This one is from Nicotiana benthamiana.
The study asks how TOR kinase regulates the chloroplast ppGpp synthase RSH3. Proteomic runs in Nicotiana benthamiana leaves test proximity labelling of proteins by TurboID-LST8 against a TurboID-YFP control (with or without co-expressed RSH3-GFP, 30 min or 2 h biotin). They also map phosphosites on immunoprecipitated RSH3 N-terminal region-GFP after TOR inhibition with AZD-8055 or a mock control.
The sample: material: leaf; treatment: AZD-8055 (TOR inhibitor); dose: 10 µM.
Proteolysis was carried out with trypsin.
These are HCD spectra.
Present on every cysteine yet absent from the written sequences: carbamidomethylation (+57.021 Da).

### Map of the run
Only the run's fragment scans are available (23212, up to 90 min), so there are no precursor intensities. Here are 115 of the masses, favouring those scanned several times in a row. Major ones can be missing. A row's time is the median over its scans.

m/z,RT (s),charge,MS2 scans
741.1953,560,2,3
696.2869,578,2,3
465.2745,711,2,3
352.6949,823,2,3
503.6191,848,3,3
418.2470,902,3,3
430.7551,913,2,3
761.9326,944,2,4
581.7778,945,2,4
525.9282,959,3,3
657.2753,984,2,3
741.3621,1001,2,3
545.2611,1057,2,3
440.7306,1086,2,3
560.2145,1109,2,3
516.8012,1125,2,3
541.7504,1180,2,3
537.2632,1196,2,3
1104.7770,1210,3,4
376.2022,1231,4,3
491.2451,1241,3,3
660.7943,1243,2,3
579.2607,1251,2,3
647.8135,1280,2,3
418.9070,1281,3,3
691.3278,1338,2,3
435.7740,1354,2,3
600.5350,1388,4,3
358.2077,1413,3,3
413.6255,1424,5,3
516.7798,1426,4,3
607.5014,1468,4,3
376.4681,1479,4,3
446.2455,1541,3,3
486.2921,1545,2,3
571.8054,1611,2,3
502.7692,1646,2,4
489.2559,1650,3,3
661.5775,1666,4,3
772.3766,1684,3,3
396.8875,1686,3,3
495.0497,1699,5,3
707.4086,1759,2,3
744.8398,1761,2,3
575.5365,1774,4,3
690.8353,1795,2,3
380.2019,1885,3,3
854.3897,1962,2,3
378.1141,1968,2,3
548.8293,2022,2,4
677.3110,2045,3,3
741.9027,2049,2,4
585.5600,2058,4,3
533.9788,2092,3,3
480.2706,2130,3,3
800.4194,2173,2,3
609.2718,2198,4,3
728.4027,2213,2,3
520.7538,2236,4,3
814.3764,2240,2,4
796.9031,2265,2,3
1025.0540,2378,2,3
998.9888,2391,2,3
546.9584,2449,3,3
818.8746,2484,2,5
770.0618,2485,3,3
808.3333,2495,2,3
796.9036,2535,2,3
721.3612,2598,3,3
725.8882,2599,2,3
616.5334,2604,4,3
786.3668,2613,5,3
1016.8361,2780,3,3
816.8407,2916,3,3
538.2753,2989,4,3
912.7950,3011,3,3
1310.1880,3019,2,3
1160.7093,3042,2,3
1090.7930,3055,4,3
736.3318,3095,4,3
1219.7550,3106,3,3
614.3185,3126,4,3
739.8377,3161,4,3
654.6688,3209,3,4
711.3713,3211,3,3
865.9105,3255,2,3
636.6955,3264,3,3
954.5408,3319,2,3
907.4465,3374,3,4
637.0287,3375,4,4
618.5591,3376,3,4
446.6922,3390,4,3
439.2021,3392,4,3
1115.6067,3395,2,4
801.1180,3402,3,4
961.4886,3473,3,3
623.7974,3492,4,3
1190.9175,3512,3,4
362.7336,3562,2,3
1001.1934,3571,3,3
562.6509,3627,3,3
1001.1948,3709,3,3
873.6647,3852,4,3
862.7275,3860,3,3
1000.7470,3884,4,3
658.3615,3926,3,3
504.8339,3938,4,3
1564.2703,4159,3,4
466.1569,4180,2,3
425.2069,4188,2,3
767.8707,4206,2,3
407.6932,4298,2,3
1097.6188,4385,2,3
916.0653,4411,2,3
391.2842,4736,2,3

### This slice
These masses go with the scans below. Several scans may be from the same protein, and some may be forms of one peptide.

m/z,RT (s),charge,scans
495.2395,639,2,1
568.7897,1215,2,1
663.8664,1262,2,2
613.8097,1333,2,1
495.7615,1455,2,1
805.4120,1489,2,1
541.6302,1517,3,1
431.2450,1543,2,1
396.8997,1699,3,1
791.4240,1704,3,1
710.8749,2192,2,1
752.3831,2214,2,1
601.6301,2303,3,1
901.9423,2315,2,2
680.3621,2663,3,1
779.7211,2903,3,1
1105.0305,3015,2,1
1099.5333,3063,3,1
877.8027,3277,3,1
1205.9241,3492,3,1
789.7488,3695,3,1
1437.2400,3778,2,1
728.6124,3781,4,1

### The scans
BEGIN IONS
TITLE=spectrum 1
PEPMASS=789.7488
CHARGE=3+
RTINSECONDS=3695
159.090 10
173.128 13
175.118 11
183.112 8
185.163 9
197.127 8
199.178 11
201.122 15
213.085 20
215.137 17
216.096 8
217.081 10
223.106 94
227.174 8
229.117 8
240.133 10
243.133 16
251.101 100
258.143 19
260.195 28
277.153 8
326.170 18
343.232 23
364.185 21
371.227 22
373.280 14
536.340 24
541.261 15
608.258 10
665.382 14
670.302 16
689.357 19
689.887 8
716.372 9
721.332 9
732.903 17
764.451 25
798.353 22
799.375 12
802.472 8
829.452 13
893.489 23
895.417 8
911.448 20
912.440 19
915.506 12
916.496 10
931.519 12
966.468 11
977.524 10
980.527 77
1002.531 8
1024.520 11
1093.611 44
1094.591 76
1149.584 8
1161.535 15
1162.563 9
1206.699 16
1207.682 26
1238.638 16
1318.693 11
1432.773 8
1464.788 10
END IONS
Leading candidate: SYLPDLSQEQLLSEVEYLLK (prob. 99%)
Interpreted peaks:
mz,ion
251.101,b2
223.106,a2
980.527,y8
1093.611,y9
260.195,y2
764.451,y6
536.340,y4
893.489,y7
364.185,b3
213.085,PD internal
689.357,b6
326.170,LPD internal
1206.699,y10
670.302,PDLSQE internal
541.261,PDLSQ internal
201.122,LS internal
1161.535,b10
665.382,y5
373.280,y3
173.128,LS-28 internal
199.178,LL-28 internal
217.081,SE internal
1002.531,y17^2+
183.112,LS-18 internal
277.153,YL internal
229.117,DL internal
227.174,LL internal
216.096,SQ internal

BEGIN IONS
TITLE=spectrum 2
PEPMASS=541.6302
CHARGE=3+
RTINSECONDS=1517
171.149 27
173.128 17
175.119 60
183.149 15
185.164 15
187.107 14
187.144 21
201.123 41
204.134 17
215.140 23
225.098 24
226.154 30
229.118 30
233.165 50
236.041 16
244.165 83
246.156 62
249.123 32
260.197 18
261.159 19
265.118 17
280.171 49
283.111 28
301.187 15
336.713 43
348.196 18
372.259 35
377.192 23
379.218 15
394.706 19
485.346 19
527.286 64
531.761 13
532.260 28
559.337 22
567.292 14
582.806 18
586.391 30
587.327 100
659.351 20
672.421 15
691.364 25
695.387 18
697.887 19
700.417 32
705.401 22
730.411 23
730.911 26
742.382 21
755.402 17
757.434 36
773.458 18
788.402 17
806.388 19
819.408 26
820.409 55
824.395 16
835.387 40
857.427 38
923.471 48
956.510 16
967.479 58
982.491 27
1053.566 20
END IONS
Leading candidate: VELVEPPKDAAIGER (prob. 90%)
Interpreted peaks:
mz,ion
527.286,y10^2+
175.119,y1
201.123,a2
229.118,b2
1053.566,y10
697.887,y13^2+
582.806,y11-18^2+
956.510,y9

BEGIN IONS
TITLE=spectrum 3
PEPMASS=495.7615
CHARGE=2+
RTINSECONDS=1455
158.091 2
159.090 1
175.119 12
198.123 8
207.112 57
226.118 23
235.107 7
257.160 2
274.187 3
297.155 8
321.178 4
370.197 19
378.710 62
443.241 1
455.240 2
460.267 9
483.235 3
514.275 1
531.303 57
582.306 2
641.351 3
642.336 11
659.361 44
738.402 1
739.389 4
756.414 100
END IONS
Leading candidate: AYPQAWVR (prob. 99%)
Interpreted peaks:
mz,ion
756.414,y6
378.710,y6^2+
207.112,a2
531.303,y4
659.361,y5
226.118,PQ internal
370.197,y6-17^2+
175.119,y1
642.336,y5-17
460.267,y3
198.123,PQ-28 internal
297.155,PQA internal
235.107,b2
739.389,y6-17
483.235,PQAW internal
274.187,y2
257.160,y2-17
582.306,PQAWV internal
158.091,y1-17
443.241,y3-17
514.275,y4-17
159.090,Imm-W

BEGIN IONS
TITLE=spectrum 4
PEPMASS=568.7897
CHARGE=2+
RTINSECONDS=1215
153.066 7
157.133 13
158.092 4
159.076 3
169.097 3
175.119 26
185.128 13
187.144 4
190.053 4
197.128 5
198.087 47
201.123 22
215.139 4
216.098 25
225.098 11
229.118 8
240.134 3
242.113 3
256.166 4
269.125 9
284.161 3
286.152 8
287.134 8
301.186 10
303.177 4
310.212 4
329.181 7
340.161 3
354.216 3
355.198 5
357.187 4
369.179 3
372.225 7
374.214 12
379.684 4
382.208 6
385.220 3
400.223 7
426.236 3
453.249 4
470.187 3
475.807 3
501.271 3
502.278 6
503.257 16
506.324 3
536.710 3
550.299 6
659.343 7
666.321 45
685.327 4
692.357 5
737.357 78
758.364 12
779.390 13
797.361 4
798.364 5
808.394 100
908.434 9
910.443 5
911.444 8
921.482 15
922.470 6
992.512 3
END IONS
Leading candidate: GSALAAYEAQR (prob. 99%)
Interpreted peaks:
mz,ion
808.394,y7
737.357,y6
198.087,b3-18
666.321,y5
175.119,y1
216.098,b3
503.257,y4
921.482,y8
185.128,AL internal
157.133,AL-28 internal
374.214,y3
301.186,a4
286.152,y2-17
372.225,a5
329.181,b4
400.223,b5
382.208,b5-18
303.177,y2
158.092,y1-17
256.166,ALA internal
453.249,b6-18
357.187,y3-17
369.179,y6^2+
159.076,SA internal
992.512,y9

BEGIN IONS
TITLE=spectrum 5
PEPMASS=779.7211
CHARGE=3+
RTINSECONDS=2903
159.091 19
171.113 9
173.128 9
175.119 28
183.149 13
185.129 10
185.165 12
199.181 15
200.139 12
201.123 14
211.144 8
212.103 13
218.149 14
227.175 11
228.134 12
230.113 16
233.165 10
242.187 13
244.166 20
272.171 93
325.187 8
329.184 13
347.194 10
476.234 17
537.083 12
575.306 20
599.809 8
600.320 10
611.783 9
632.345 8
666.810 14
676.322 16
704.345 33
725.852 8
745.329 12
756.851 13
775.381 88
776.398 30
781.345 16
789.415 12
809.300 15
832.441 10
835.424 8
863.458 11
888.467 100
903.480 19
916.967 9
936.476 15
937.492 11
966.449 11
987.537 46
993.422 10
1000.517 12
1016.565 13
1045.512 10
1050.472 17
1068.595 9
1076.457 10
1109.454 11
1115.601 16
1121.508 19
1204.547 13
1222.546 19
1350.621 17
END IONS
Leading candidate: KLPMFGCTDATQVLAEVEEAK (prob. 99%)
Interpreted peaks:
mz,ion
888.467,y8
775.381,y7
987.537,y9
704.345,y6
575.306,y5
1121.508,b10
1222.546,b11
1050.472,b9
1350.621,b12
476.234,y4
230.113,TQ internal
1115.601,y10
218.149,y2
666.810,b12-18^2+
201.123,y2-17
212.103,TQ-18 internal
1204.547,b11-18
183.149,LP-28 internal
329.184,y3-18
242.187,b2
228.134,QV internal
200.139,y2-18
347.194,y3
185.129,LA internal
600.320,b5-17
611.783,b11^2+
211.144,LP internal

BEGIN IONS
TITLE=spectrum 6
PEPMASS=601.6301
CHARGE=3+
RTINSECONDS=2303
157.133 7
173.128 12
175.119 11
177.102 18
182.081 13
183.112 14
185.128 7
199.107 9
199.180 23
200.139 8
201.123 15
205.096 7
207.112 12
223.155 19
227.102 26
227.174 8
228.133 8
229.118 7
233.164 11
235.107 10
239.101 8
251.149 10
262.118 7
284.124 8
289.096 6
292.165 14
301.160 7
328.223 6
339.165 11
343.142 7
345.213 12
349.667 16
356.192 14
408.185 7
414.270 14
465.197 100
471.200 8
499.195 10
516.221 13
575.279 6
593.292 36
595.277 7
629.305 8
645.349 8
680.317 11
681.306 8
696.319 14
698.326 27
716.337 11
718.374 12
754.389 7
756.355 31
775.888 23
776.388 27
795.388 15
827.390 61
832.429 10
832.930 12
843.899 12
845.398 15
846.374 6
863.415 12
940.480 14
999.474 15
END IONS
Leading candidate: QVQCISFIAYKPEGY (prob. 99%)
Interpreted peaks:
mz,ion
465.197,y4
827.390,y7
593.292,y5
756.355,y6
698.326,b6-18
227.102,PE internal
201.123,IS internal
845.398,b7-18
183.112,IS-18 internal
292.165,YK internal
356.192,b3
940.480,y8
516.221,b4
182.081,y1
207.112,SF-28 internal
173.128,IS-28 internal
718.374,b12^2+
863.415,b7
716.337,b6
339.165,b3-17
235.107,SF internal
499.195,b4-17
199.107,PE-28 internal
200.139,a2
629.305,b5
228.133,b2
239.101,y2
284.124,PEG internal
157.133,IA-28 internal
185.128,IA internal
289.096,QC internal
575.279,y5-18
846.374,b7-17

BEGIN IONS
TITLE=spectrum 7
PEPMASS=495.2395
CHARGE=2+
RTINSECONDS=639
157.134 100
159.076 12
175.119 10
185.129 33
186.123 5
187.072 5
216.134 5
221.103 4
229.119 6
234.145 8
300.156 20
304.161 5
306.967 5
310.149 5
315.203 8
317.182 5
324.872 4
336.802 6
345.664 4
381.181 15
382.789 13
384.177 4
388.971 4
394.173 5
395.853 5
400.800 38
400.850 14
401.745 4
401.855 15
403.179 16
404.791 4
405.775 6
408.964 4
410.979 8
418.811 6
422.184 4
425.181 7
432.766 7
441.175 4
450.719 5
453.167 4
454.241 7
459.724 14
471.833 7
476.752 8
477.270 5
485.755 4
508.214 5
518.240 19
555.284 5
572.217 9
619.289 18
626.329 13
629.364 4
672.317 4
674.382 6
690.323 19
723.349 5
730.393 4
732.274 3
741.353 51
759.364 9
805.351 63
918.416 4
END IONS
Leading candidate: ALDATHM(ox)SK (prob. 99%)
Interpreted peaks:
mz,ion
157.134,a2
805.351,y7
741.353,y7-64
185.129,b2
300.156,b3
690.323,y6
518.240,y4
619.289,y5
403.179,y7^2+
381.181,y3
459.724,y8^2+
626.329,y6-64
159.076,DA-28 internal
234.145,y2
454.241,y4-64
425.181,DATH internal
229.119,LD internal
187.072,DA internal
310.149,y5^2+
216.134,y2-18
450.719,y8-18^2+
317.182,y3-64
394.173,y7-18^2+
422.184,b8^2+
345.664,y6^2+
672.317,y6-18

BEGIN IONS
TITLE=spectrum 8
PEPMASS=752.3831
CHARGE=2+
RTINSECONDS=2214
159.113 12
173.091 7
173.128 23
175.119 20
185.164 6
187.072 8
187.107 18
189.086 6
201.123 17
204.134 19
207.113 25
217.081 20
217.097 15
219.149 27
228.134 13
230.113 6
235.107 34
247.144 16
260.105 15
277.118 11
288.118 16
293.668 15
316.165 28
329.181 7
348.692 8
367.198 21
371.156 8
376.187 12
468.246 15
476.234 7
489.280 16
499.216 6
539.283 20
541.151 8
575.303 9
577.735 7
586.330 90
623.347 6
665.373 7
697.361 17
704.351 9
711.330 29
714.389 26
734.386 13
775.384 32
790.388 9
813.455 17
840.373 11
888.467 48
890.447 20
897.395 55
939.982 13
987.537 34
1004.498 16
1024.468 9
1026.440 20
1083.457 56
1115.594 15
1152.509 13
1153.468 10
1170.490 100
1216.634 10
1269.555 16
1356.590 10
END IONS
Against scan 5, this peptide measures about 833.39 Da lighter. Shared peaks include scan 5's y4, y5, y6, y7, y8, y9 and y10. Moved by the same mass: that scan's b9 to 217.081 (b2 here), b10 to 288.118 (b3 here).
Leading candidate: TDATQVLAEVEEAK (prob. 99%)
Interpreted peaks:
mz,ion
888.467,y8
987.537,y9
775.384,y7
217.081,b2
201.123,y2-17
288.118,b3
1115.594,y10
1216.634,y11
704.351,y6
575.303,y5
371.156,b4-18
476.234,y4
329.181,y3-18
499.216,b5-18
189.086,a2

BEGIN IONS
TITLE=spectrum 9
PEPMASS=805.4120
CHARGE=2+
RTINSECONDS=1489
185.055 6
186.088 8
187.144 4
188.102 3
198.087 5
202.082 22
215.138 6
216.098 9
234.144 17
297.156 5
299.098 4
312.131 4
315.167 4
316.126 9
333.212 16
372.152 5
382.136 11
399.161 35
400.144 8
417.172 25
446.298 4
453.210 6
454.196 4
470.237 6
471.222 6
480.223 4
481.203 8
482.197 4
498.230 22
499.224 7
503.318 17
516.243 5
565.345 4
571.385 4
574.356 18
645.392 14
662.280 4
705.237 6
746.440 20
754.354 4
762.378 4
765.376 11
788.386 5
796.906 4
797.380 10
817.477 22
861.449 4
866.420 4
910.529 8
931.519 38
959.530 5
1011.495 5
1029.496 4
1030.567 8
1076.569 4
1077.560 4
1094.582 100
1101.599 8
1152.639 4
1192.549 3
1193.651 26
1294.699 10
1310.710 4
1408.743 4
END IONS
Leading candidate: SNNTVYNATAAGIVSK (prob. 99%)
Interpreted peaks:
mz,ion
1094.582,y11
931.519,y10
399.161,b4-18
1193.651,y12
417.172,b4
498.230,b5-18
202.082,b2
817.477,y9
746.440,y8
574.356,y6
234.144,y2
503.318,y5
333.212,y3
645.392,y7
1294.699,y13
316.126,b3
216.098,NT internal
400.144,b4-17
186.088,NA internal
185.055,b2-17
516.243,b5
297.156,NTV-18 internal
198.087,NT-18 internal
299.098,b3-17
446.298,y4
1077.560,y11-17
315.167,NTV internal
662.280,b6-17
1408.743,y14
1076.569,y11-18
188.102,NT-28 internal

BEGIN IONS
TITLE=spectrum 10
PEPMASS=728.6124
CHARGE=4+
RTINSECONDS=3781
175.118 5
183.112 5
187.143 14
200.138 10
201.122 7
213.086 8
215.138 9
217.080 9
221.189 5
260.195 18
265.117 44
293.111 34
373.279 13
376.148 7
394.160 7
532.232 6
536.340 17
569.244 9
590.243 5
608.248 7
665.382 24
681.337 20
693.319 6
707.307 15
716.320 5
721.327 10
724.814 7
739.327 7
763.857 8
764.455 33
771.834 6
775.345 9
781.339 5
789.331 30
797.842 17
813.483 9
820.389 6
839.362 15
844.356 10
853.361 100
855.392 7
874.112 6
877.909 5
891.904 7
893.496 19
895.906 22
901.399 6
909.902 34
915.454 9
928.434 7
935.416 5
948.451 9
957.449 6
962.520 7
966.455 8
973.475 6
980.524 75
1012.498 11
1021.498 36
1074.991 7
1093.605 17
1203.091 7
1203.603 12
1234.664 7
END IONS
Compared with scan 1, the neutral mass is about 544.20 Da heavier. The peaks in common include scan 1's y2, y3, y4, y5, y6, y7, y8 and y9.
Leading candidate: YETLSYLPDLSQEQLLSEVEYLLK and a potassium ion in place of a proton (+37.956 Da), position not fixed by the fragments (prob. 90%)
Interpreted peaks:
mz,ion
980.524,y8
265.117,a2
1021.498,y17^2+
293.111,b2
764.455,y6
665.382,y5
893.496,y7
260.195,y2
536.340,y4
1093.605,y9
187.143,y3^2+
373.279,y3
1203.603,y20^2+ 13C
1012.498,y17-18^2+
915.454,y15^2+
217.080,SE internal
215.138,TL internal
213.086,PD internal
376.148,b3-18
394.160,b3
739.327,b6-18
1203.091,y20^2+
962.520,y8-18
201.122,LS internal
183.112,LS-18 internal

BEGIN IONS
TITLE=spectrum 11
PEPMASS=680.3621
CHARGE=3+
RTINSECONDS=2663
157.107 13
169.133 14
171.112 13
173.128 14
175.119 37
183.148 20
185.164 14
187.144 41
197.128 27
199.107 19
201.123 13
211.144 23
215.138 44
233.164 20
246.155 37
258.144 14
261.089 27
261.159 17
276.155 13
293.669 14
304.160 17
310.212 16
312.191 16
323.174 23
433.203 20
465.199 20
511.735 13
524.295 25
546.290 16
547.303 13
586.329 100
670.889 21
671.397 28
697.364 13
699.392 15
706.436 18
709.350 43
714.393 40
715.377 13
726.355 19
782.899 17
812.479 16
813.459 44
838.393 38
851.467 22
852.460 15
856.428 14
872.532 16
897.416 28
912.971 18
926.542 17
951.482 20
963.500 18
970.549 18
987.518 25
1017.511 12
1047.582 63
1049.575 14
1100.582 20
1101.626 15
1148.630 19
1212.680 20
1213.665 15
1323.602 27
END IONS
Leading candidate: ITLFLKEDQLEYLEER (prob. 99%)
Interpreted peaks:
mz,ion
215.138,b2
709.350,y5
187.144,a2
838.393,y6
175.119,y1
1323.602,y10
197.128,b2-18
951.482,y7
433.203,y3
726.355,y11^2+
963.500,y15^2+
912.971,y14^2+
304.160,y2
782.899,y12^2+
546.290,y4
310.212,b3-18
856.428,y13^2+
157.107,y1-18

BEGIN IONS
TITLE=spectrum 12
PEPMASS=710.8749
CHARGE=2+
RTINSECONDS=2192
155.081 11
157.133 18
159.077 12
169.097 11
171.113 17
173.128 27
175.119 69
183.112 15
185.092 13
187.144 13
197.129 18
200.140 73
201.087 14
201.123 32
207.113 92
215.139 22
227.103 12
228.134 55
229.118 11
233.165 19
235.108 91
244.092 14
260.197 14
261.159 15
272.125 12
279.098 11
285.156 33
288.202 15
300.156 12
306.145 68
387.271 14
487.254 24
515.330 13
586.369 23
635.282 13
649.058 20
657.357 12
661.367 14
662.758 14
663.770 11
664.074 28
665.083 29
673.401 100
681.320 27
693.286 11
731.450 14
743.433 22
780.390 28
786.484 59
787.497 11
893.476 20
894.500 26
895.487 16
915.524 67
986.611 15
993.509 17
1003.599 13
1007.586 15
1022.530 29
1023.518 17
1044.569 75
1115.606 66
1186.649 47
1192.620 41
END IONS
Leading candidate: SFAAEEISAQVLR (prob. 99%)
Interpreted peaks:
mz,ion
673.401,y6
207.113,a2
235.108,b2
1044.569,y9
200.140,QV-28 internal
175.119,y1
306.145,b3
915.524,y8
1115.606,y10
786.484,y7
228.134,QV internal
1186.649,y11
201.123,IS internal
173.128,IS-28 internal
586.369,y5
288.202,y2
183.112,IS-18 internal
201.087,AE internal
387.271,y3
515.330,y4
159.077,SA internal
272.125,AAE internal

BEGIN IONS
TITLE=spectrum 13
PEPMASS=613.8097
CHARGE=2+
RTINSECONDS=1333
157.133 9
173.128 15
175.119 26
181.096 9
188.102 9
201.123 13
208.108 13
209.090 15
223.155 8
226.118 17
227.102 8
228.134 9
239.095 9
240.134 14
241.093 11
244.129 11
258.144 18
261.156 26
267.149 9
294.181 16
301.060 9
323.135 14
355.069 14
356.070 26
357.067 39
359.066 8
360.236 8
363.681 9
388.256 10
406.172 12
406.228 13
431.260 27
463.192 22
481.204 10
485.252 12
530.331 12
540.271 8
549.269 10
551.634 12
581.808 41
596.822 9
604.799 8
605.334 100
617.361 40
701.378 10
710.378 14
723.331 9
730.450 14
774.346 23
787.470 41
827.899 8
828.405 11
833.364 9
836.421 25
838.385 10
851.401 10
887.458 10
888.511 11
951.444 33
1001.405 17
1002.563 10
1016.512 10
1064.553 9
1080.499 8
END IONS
Leading candidate: FKDLGEENFK (prob. 75%); alternatively none of these (prob. 25%)
Interpreted peaks:
mz,ion
951.444,y8
836.421,y7
294.181,y2
723.331,y6
1080.499,b9
604.799,parent-18^2+
540.271,y9^2+
Probably mixed in: QPNTGLSVGLNK, 2+, precursor 614.34. Ions: b2 226.118, y2 261.156, y4 431.260, y5 530.331, y6 617.361, y7 730.450, y8 787.470, y9 888.511, y10 1002.563

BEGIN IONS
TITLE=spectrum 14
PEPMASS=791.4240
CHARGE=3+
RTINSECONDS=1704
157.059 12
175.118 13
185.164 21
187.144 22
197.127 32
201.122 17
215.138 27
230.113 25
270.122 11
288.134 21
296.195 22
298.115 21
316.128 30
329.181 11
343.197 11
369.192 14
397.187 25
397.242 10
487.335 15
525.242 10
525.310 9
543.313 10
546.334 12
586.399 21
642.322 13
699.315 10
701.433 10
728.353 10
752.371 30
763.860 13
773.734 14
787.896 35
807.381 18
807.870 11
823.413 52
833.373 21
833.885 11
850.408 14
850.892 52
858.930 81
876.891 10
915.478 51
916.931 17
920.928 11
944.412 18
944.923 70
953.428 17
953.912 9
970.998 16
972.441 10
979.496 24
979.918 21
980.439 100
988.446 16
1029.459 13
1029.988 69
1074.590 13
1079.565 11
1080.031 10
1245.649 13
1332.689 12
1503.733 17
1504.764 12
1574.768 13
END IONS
Leading candidate: ITVTQLAAAGNSGNSQSADVALRK (prob. 99%)
Interpreted peaks:
mz,ion
858.930,y18^2+
823.413,y17^2+
915.478,y19^2+
787.896,y16^2+
197.127,b2-18
752.371,y15^2+
215.138,b2
230.113,TQ internal
979.496,y20^2+
187.144,a2
296.195,b3-18
586.399,y5
201.122,TV internal
1503.733,y15
970.998,y20-17^2+
487.335,y4
850.408,y18-17^2+
1074.590,y10
1574.768,y16
1245.649,y12
1332.689,y13
1079.565,y22^2+
343.197,TQL internal
329.181,VTQ internal
543.313,b5
397.242,b4-18
701.433,y6
525.310,b5-18

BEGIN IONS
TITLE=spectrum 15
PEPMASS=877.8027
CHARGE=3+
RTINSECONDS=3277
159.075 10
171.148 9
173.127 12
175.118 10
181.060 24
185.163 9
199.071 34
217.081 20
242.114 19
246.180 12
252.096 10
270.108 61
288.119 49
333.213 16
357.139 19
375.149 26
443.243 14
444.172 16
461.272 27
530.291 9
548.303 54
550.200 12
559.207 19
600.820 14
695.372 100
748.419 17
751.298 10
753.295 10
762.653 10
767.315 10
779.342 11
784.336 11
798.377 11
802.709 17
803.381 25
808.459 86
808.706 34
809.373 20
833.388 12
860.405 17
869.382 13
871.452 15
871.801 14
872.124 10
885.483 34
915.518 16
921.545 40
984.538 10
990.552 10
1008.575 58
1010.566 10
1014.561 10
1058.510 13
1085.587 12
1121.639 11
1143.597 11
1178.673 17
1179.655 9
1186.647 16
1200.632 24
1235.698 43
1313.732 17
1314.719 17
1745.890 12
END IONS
Leading candidate: VINDRFGIVEGLMTTVHSLTATQK as its M+1 isotope (prob. 80%); alternatively VINDRFGIVEGLMTTVHSITATQK as its M+1 isotope (prob. 5%)
Interpreted peaks for the first candidate:
mz,ion
548.303,y5
885.483,y8
1200.632,b11
1313.732,b12
748.419,y7
915.518,b8
1186.647,y11
871.452,parent-18^3+
600.820,b11^2+
871.801,parent-17^3+
443.243,y8^2+
1085.587,y10
1143.597,b10
984.538,y9
1014.561,b9
530.291,y5-18
185.163,a2

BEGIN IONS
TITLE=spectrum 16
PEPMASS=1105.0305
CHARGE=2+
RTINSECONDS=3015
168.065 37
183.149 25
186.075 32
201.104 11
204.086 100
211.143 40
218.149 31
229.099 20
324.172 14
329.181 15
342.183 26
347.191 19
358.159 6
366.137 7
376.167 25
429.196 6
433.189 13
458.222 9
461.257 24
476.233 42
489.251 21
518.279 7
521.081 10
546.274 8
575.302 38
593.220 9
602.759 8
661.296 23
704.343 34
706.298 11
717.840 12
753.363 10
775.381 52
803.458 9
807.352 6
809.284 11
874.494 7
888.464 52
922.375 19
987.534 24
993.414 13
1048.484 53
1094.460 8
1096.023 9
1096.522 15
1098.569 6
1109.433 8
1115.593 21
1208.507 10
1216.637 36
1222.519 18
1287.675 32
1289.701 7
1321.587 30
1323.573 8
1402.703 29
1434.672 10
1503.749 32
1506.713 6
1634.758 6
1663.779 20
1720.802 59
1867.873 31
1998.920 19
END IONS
Compared with scan 5, this peptide measures about 128.10 Da lighter. Shared peaks include scan 5's y3, y4, y5, y6, y7, y8, y9 and y10. Shifted by that mass: scan 5's b9 to 922.375 (b8 here), b10 to 993.414 (b9 here), b11 to 1094.460 (b10 here), b12 to 1222.519 (b11 here).
Leading candidate: LPMFGCTDATQVLAEVEEAK (prob. 99%)
Interpreted peaks:
mz,ion
1720.802,y16
1048.484,y19^2+
888.464,y8
775.381,y7
476.233,y4
211.143,b2
575.302,y5
1216.637,y11
704.343,y6
1503.749,y14
1287.675,y12
218.149,y2
1867.873,y17
1321.587,b12
1402.703,y13
342.183,b3
183.149,a2
376.167,PMF internal
987.534,y9
461.257,a4
1115.593,y10
489.251,b4
229.099,PM internal
1663.779,y15
922.375,b8
1998.920,y18
347.191,y3
1222.519,b11
329.181,y3-18
1096.522,parent-17^2+
324.172,b3-18
993.414,b9
433.189,PMFG internal
201.104,PM-28 internal
706.298,b6
1434.672,b13
593.220,PMFGC internal
1096.023,parent-18^2+
458.222,y4-18
546.274,b5
1094.460,b10
518.279,a5
1098.569,y10-17
429.196,AEVE internal
1634.758,b15
358.159,EVE internal
807.352,b7

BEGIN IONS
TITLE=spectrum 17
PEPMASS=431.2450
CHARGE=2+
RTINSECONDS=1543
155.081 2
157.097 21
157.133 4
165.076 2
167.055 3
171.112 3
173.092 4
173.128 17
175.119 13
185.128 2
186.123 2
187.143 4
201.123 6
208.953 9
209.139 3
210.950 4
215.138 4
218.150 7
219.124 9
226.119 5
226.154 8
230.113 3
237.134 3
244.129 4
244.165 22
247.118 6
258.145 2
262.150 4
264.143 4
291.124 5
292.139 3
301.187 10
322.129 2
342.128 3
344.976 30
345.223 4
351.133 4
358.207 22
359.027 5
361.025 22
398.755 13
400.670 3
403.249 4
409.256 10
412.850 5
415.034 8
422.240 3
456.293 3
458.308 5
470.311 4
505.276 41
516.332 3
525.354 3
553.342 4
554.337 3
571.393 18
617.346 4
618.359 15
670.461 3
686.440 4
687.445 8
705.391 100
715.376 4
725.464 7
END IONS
Leading candidate: GVSLFGGPK (prob. 99%)
Interpreted peaks:
mz,ion
705.391,y7
505.276,y5
358.207,y4
244.165,y2
157.097,b2
173.128,SL-28 internal
618.359,y6
301.187,y3
226.154,y2-18
201.123,SL internal
226.119,b3-18
715.376,b8
244.129,b3
422.240,parent-18^2+
155.081,GP internal

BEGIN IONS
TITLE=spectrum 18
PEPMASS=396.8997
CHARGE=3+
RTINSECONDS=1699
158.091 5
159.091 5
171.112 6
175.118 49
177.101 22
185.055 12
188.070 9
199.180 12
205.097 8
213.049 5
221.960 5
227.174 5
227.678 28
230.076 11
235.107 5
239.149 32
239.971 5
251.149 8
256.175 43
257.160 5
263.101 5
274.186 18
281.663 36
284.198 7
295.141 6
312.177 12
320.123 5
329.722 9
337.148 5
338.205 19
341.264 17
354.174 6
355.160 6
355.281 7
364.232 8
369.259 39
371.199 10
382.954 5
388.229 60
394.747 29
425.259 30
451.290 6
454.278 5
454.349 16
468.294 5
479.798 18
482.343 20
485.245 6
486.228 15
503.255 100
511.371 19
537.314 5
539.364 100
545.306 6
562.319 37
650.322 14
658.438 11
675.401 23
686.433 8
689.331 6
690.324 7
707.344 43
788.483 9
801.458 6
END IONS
Leading candidate: VRIIGFDNVR (prob. 99%)
Interpreted peaks:
mz,ion
539.364,b5
503.255,y4
388.229,y3
175.118,y1
707.344,y6
256.175,b2
369.259,b3
239.149,b2-17
177.101,GF-28 internal
482.343,b4
511.371,a5
274.186,y2
341.264,a3
454.349,a4
486.228,y4-17
650.322,y5
199.180,II-28 internal
658.438,a6
230.076,DN internal
371.199,y3-17
686.433,b6
205.097,GF internal
284.198,IIG internal
171.112,IG internal
485.245,y4-18
354.174,y6^2+
689.331,y6-18
801.458,b7
545.306,y9^2+
263.101,FD internal
235.107,FD-28 internal
158.091,y1-17
257.160,y2-17
227.174,II internal
320.123,GFD internal

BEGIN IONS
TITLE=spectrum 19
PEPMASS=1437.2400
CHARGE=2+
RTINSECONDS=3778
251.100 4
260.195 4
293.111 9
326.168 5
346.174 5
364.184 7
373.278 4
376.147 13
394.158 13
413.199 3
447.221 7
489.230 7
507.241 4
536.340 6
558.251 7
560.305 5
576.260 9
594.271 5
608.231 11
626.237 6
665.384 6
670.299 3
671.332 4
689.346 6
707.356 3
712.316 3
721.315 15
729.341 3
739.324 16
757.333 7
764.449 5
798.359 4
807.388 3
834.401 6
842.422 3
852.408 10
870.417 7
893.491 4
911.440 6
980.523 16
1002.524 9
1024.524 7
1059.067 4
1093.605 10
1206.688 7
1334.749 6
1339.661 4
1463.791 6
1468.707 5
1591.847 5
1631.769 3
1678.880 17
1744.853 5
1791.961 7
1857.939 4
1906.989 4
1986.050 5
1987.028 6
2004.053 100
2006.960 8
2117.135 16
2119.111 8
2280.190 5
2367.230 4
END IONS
Compared with scan 10, the neutral mass is about 37.96 Da lighter. The peaks in common include that scan's y2, y3, y4, y5, y6, y7, y8 and y9. Shifted by that mass, divided by the ion's charge: that scan's y17^2+ to 1002.524.
Leading candidate: YETLSYLPDLSQEQLLSEVEYLLK (prob. 99%)
Interpreted peaks:
mz,ion
2004.053,y17
1678.880,y14
980.523,y8
739.324,b6-18
2117.135,y18
394.158,b3
376.147,b3-18
1093.605,y9
852.408,b7-18
293.111,b2
576.260,b5-18
1002.524,y17^2+
870.417,b7
1206.688,y10
489.230,b4-18
757.333,b6
1791.961,y15
364.184,LSY internal
1463.791,y12
1987.028,y17-17
1334.749,y11
536.340,y4
665.384,y5
1591.847,y13
326.168,LPD internal
346.174,LSY-18 internal
764.449,y6
2280.190,y19
594.271,b5
373.278,y3
893.491,y7
1059.067,y18^2+
1906.989,y16
2367.230,y20
507.241,b4
260.195,y2
251.100,SY internal
670.299,PDLSQE internal
842.422,a7
413.199,PDLS internal
729.341,a6

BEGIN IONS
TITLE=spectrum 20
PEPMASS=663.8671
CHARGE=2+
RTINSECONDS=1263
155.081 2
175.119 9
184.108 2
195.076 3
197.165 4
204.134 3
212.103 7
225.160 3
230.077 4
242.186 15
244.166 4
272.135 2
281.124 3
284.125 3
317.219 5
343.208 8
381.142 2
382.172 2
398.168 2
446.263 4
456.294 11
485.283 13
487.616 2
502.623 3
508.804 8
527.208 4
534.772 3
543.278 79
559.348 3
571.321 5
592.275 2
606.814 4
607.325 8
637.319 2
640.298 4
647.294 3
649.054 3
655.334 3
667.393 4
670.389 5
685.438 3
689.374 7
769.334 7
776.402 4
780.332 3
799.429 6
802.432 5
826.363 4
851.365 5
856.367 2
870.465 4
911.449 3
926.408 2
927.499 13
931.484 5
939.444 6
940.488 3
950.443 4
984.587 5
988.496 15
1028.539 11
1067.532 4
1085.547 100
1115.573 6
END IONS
Leading candidate: LKPGENEIEGLK (prob. 99%)
Interpreted peaks:
mz,ion
1085.547,y10
543.278,y10^2+
242.186,b2
988.496,y9
607.325,y11^2+
317.219,y3
802.432,y7
527.208,PGENE internal
1067.532,b10
446.263,y4
640.298,PGENEI internal
284.125,PGE internal
559.348,y5
225.160,b2-17
398.168,PGEN internal
155.081,PG internal

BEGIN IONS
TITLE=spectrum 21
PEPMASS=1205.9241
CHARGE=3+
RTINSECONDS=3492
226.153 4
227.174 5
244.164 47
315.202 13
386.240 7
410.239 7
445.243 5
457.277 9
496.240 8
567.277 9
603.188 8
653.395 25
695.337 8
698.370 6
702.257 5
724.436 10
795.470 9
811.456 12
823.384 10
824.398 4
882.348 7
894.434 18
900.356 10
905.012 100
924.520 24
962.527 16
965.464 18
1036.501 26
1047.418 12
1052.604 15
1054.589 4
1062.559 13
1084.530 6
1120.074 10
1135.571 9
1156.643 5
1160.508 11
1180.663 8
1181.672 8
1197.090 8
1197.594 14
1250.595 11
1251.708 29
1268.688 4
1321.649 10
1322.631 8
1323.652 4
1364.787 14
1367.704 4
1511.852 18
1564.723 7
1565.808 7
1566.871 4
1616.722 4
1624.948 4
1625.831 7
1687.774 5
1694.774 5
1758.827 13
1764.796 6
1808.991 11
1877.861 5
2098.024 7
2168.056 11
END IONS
Leading candidate: ILLDVADALEANEEEILAENEADVAAAQQAGYEK (prob. 90%)
Interpreted peaks:
mz,ion
1036.501,y10
965.464,y9
894.434,y8
811.456,b8
1250.595,y12
1321.649,y13
823.384,y7
567.277,y5
1135.571,y11
695.337,y6
496.240,y4
1564.723,y15
1764.796,y17
227.174,b2
1877.861,y18
1367.704,b13

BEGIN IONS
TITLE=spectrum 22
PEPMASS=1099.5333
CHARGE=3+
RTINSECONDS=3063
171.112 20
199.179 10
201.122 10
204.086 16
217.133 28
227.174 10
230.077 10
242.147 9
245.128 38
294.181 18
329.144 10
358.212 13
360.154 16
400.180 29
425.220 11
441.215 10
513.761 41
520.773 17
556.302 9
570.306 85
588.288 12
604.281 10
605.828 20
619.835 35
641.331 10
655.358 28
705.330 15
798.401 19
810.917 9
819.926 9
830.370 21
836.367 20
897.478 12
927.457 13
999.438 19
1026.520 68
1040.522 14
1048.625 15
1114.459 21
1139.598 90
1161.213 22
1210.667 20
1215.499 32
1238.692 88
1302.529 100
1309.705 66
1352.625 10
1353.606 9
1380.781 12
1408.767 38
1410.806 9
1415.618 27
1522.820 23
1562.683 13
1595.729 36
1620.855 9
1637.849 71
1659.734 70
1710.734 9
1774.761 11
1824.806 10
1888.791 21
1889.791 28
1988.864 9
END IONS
Leading candidate: VALQRDDVELVAVNDPFISTDYMTYM(ox)FK (prob. 95%)
Interpreted peaks:
mz,ion
1302.529,y10
1139.598,b10
1238.692,b11
570.306,b10^2+
1637.849,b15
1659.734,y13
1026.520,b9
1309.705,b12
513.761,b9^2+
245.128,PF internal
1408.767,b13
619.835,b11^2+
1215.499,y9
400.180,AVND internal
655.358,b12^2+
1889.791,y15 13C
217.133,PF-28 internal
1415.618,y11
1522.820,b14
830.370,y13^2+
1888.791,y15
1114.459,y8
836.367,y6
171.112,b2
999.438,y7
798.401,b7
294.181,y2
360.154,DPF internal
705.330,y5
1562.683,y12
358.212,PFI internal
897.478,b8
1380.781,a13
1774.761,y14
329.144,VND internal
1824.806,y15-64
230.077,ND internal
641.331,y5-64
201.122,IS internal
441.215,y3
604.281,y4
242.147,LQ internal
810.917,b15-17^2+

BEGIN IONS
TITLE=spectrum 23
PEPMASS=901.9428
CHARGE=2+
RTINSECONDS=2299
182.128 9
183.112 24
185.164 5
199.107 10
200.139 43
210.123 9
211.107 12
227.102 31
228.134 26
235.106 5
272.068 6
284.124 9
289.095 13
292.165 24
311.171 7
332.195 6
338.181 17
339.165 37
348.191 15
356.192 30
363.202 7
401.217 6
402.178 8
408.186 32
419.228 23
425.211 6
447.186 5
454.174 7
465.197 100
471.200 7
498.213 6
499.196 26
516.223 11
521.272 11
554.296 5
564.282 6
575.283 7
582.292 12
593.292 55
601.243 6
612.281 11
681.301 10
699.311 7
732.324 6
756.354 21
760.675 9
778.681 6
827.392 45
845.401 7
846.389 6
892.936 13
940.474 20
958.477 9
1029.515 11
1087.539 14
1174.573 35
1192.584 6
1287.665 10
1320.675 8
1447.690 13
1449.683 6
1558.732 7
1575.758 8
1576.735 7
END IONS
Same neutral mass as scan 6, at another charge and at about the same time. Recurring here: that scan's b2, b3, b4, y4, y5, y6, y7 and y8.
Leading candidate: QVQCISFIAYKPEGY (prob. 99%)
Interpreted peaks:
mz,ion
465.197,y4
593.292,y5
827.392,y7
200.139,a2
339.165,b3-17
1174.573,y10
227.102,PE internal
356.192,b3
228.134,b2
499.196,b4-17
292.165,YK internal
419.228,SFIA internal
756.354,y6
940.474,y8
338.181,b3-18
348.191,ISF internal
1087.539,y9
1447.690,y12
289.095,QC internal
892.936,parent-18^2+
211.107,b2-17
516.223,b4
1029.515,b9-18
612.281,b5-17
1287.665,y11
199.107,PE-28 internal
210.123,b2-18
284.124,PEG internal
958.477,b8-18
402.178,QCI internal
1575.758,y13
1320.675,b11-18
363.202,AYK internal
699.311,b6-17
845.401,b7-18
575.283,y5-18
1558.732,y13-17
1192.584,b10-18
498.213,b4-18
332.195,FIA internal
235.106,SF internal
447.186,y4-18

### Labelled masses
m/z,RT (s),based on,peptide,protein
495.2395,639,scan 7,ALDATHM(ox)SK,Serine/arginine-rich splicing factor RS31-like isoform X1 (A0A1U7VPW1)
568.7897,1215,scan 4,GSALAAYEAQR,Protein FLX-like 2 (A0A1U7WZN3)
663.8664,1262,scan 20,LKPGENEIEGLK,Pre-mRNA cleavage factor Im 25 kDa subunit (A0A1U7Y9Y6)
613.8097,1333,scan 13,FKDLGEENFK (uncertain),"ALB of Homo sapiens, a contaminant, if the peptide is right"
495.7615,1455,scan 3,AYPQAWVR,a variant or close relative of RBCS1
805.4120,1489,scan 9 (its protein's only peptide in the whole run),SNNTVYNATAAGIVSK,petA (rests on one peptide)
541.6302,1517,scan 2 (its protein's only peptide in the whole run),VELVEPPKDAAIGER,methionine--tRNA ligase (A0A1U7WZ83) (rests on one peptide)
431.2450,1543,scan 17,GVSLFGGPK,Delta-1-pyrroline-5-carboxylate synthase (A0A1S4AGF4)
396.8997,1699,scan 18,VRIIGFDNVR,a variant or close relative of RBCS1
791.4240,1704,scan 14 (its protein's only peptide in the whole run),ITVTQLAAAGNSGNSQSADVALRK,UBP1-associated protein 2C-like (A0A1S4BTE1) (rests on one peptide)
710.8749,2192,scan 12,SFAAEEISAQVLR,"Stromal 70 kDa heat shock-related protein, chloroplastic (A0A1U7W8V2)"
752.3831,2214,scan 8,TDATQVLAEVEEAK,RBCS1 (or a close relative)
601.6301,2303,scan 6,QVQCISFIAYKPEGY,RBCS1 (or a close relative)
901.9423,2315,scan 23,QVQCISFIAYKPEGY,RBCS1 (or a close relative)
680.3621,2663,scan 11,ITLFLKEDQLEYLEER,Heat shock cognate protein 80-like (A0A1U7VN87)
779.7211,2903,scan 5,KLPMFGCTDATQVLAEVEEAK,RBCS1 (or a close relative)
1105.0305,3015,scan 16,LPMFGCTDATQVLAEVEEAK,RBCS1 (or a close relative)
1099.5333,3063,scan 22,VALQRDDVELVAVNDPFISTDYMTYM(ox)FK,GAPC
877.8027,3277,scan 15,VINDRFGIVEGLMTTVHSLTATQK as its M+1 isotope (I or L uncertain),GAPC
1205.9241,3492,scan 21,ILLDVADALEANEEEILAENEADVAAAQQAGYEK,Delta-1-pyrroline-5-carboxylate synthase (A0A1S4AGF4)
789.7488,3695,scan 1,SYLPDLSQEQLLSEVEYLLK,RBCS1
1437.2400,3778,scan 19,YETLSYLPDLSQEQLLSEVEYLLK,RBCS1
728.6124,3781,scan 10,"YETLSYLPDLSQEQLLSEVEYLLK plus a potassium ion in place of a proton (+37.956 Da), site not determined",RBCS1

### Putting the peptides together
- Scans 1, 3, 5, 6, 8, 10, 16, 18, 19 and 23: 8 peptides of Ribulose bisphosphate carboxylase small subunit, chloroplastic 1 (RBCS1, P69250, Nicotiana sylvestris) or of its close relatives.
- Scans 15 and 22: 2 peptides of Glyceraldehyde-3-phosphate dehydrogenase, cytosolic (GAPC, P09094, Nicotiana tabacum). These scans cover residues 10-37 and 154-177 of its 326 residues.
- Scans 17 and 21: 2 peptides of Delta-1-pyrroline-5-carboxylate synthase (LOC107797411, A0A1S4AGF4, Nicotiana tabacum). These scans cover residues 324-357 and 576-584 of its 721 residues.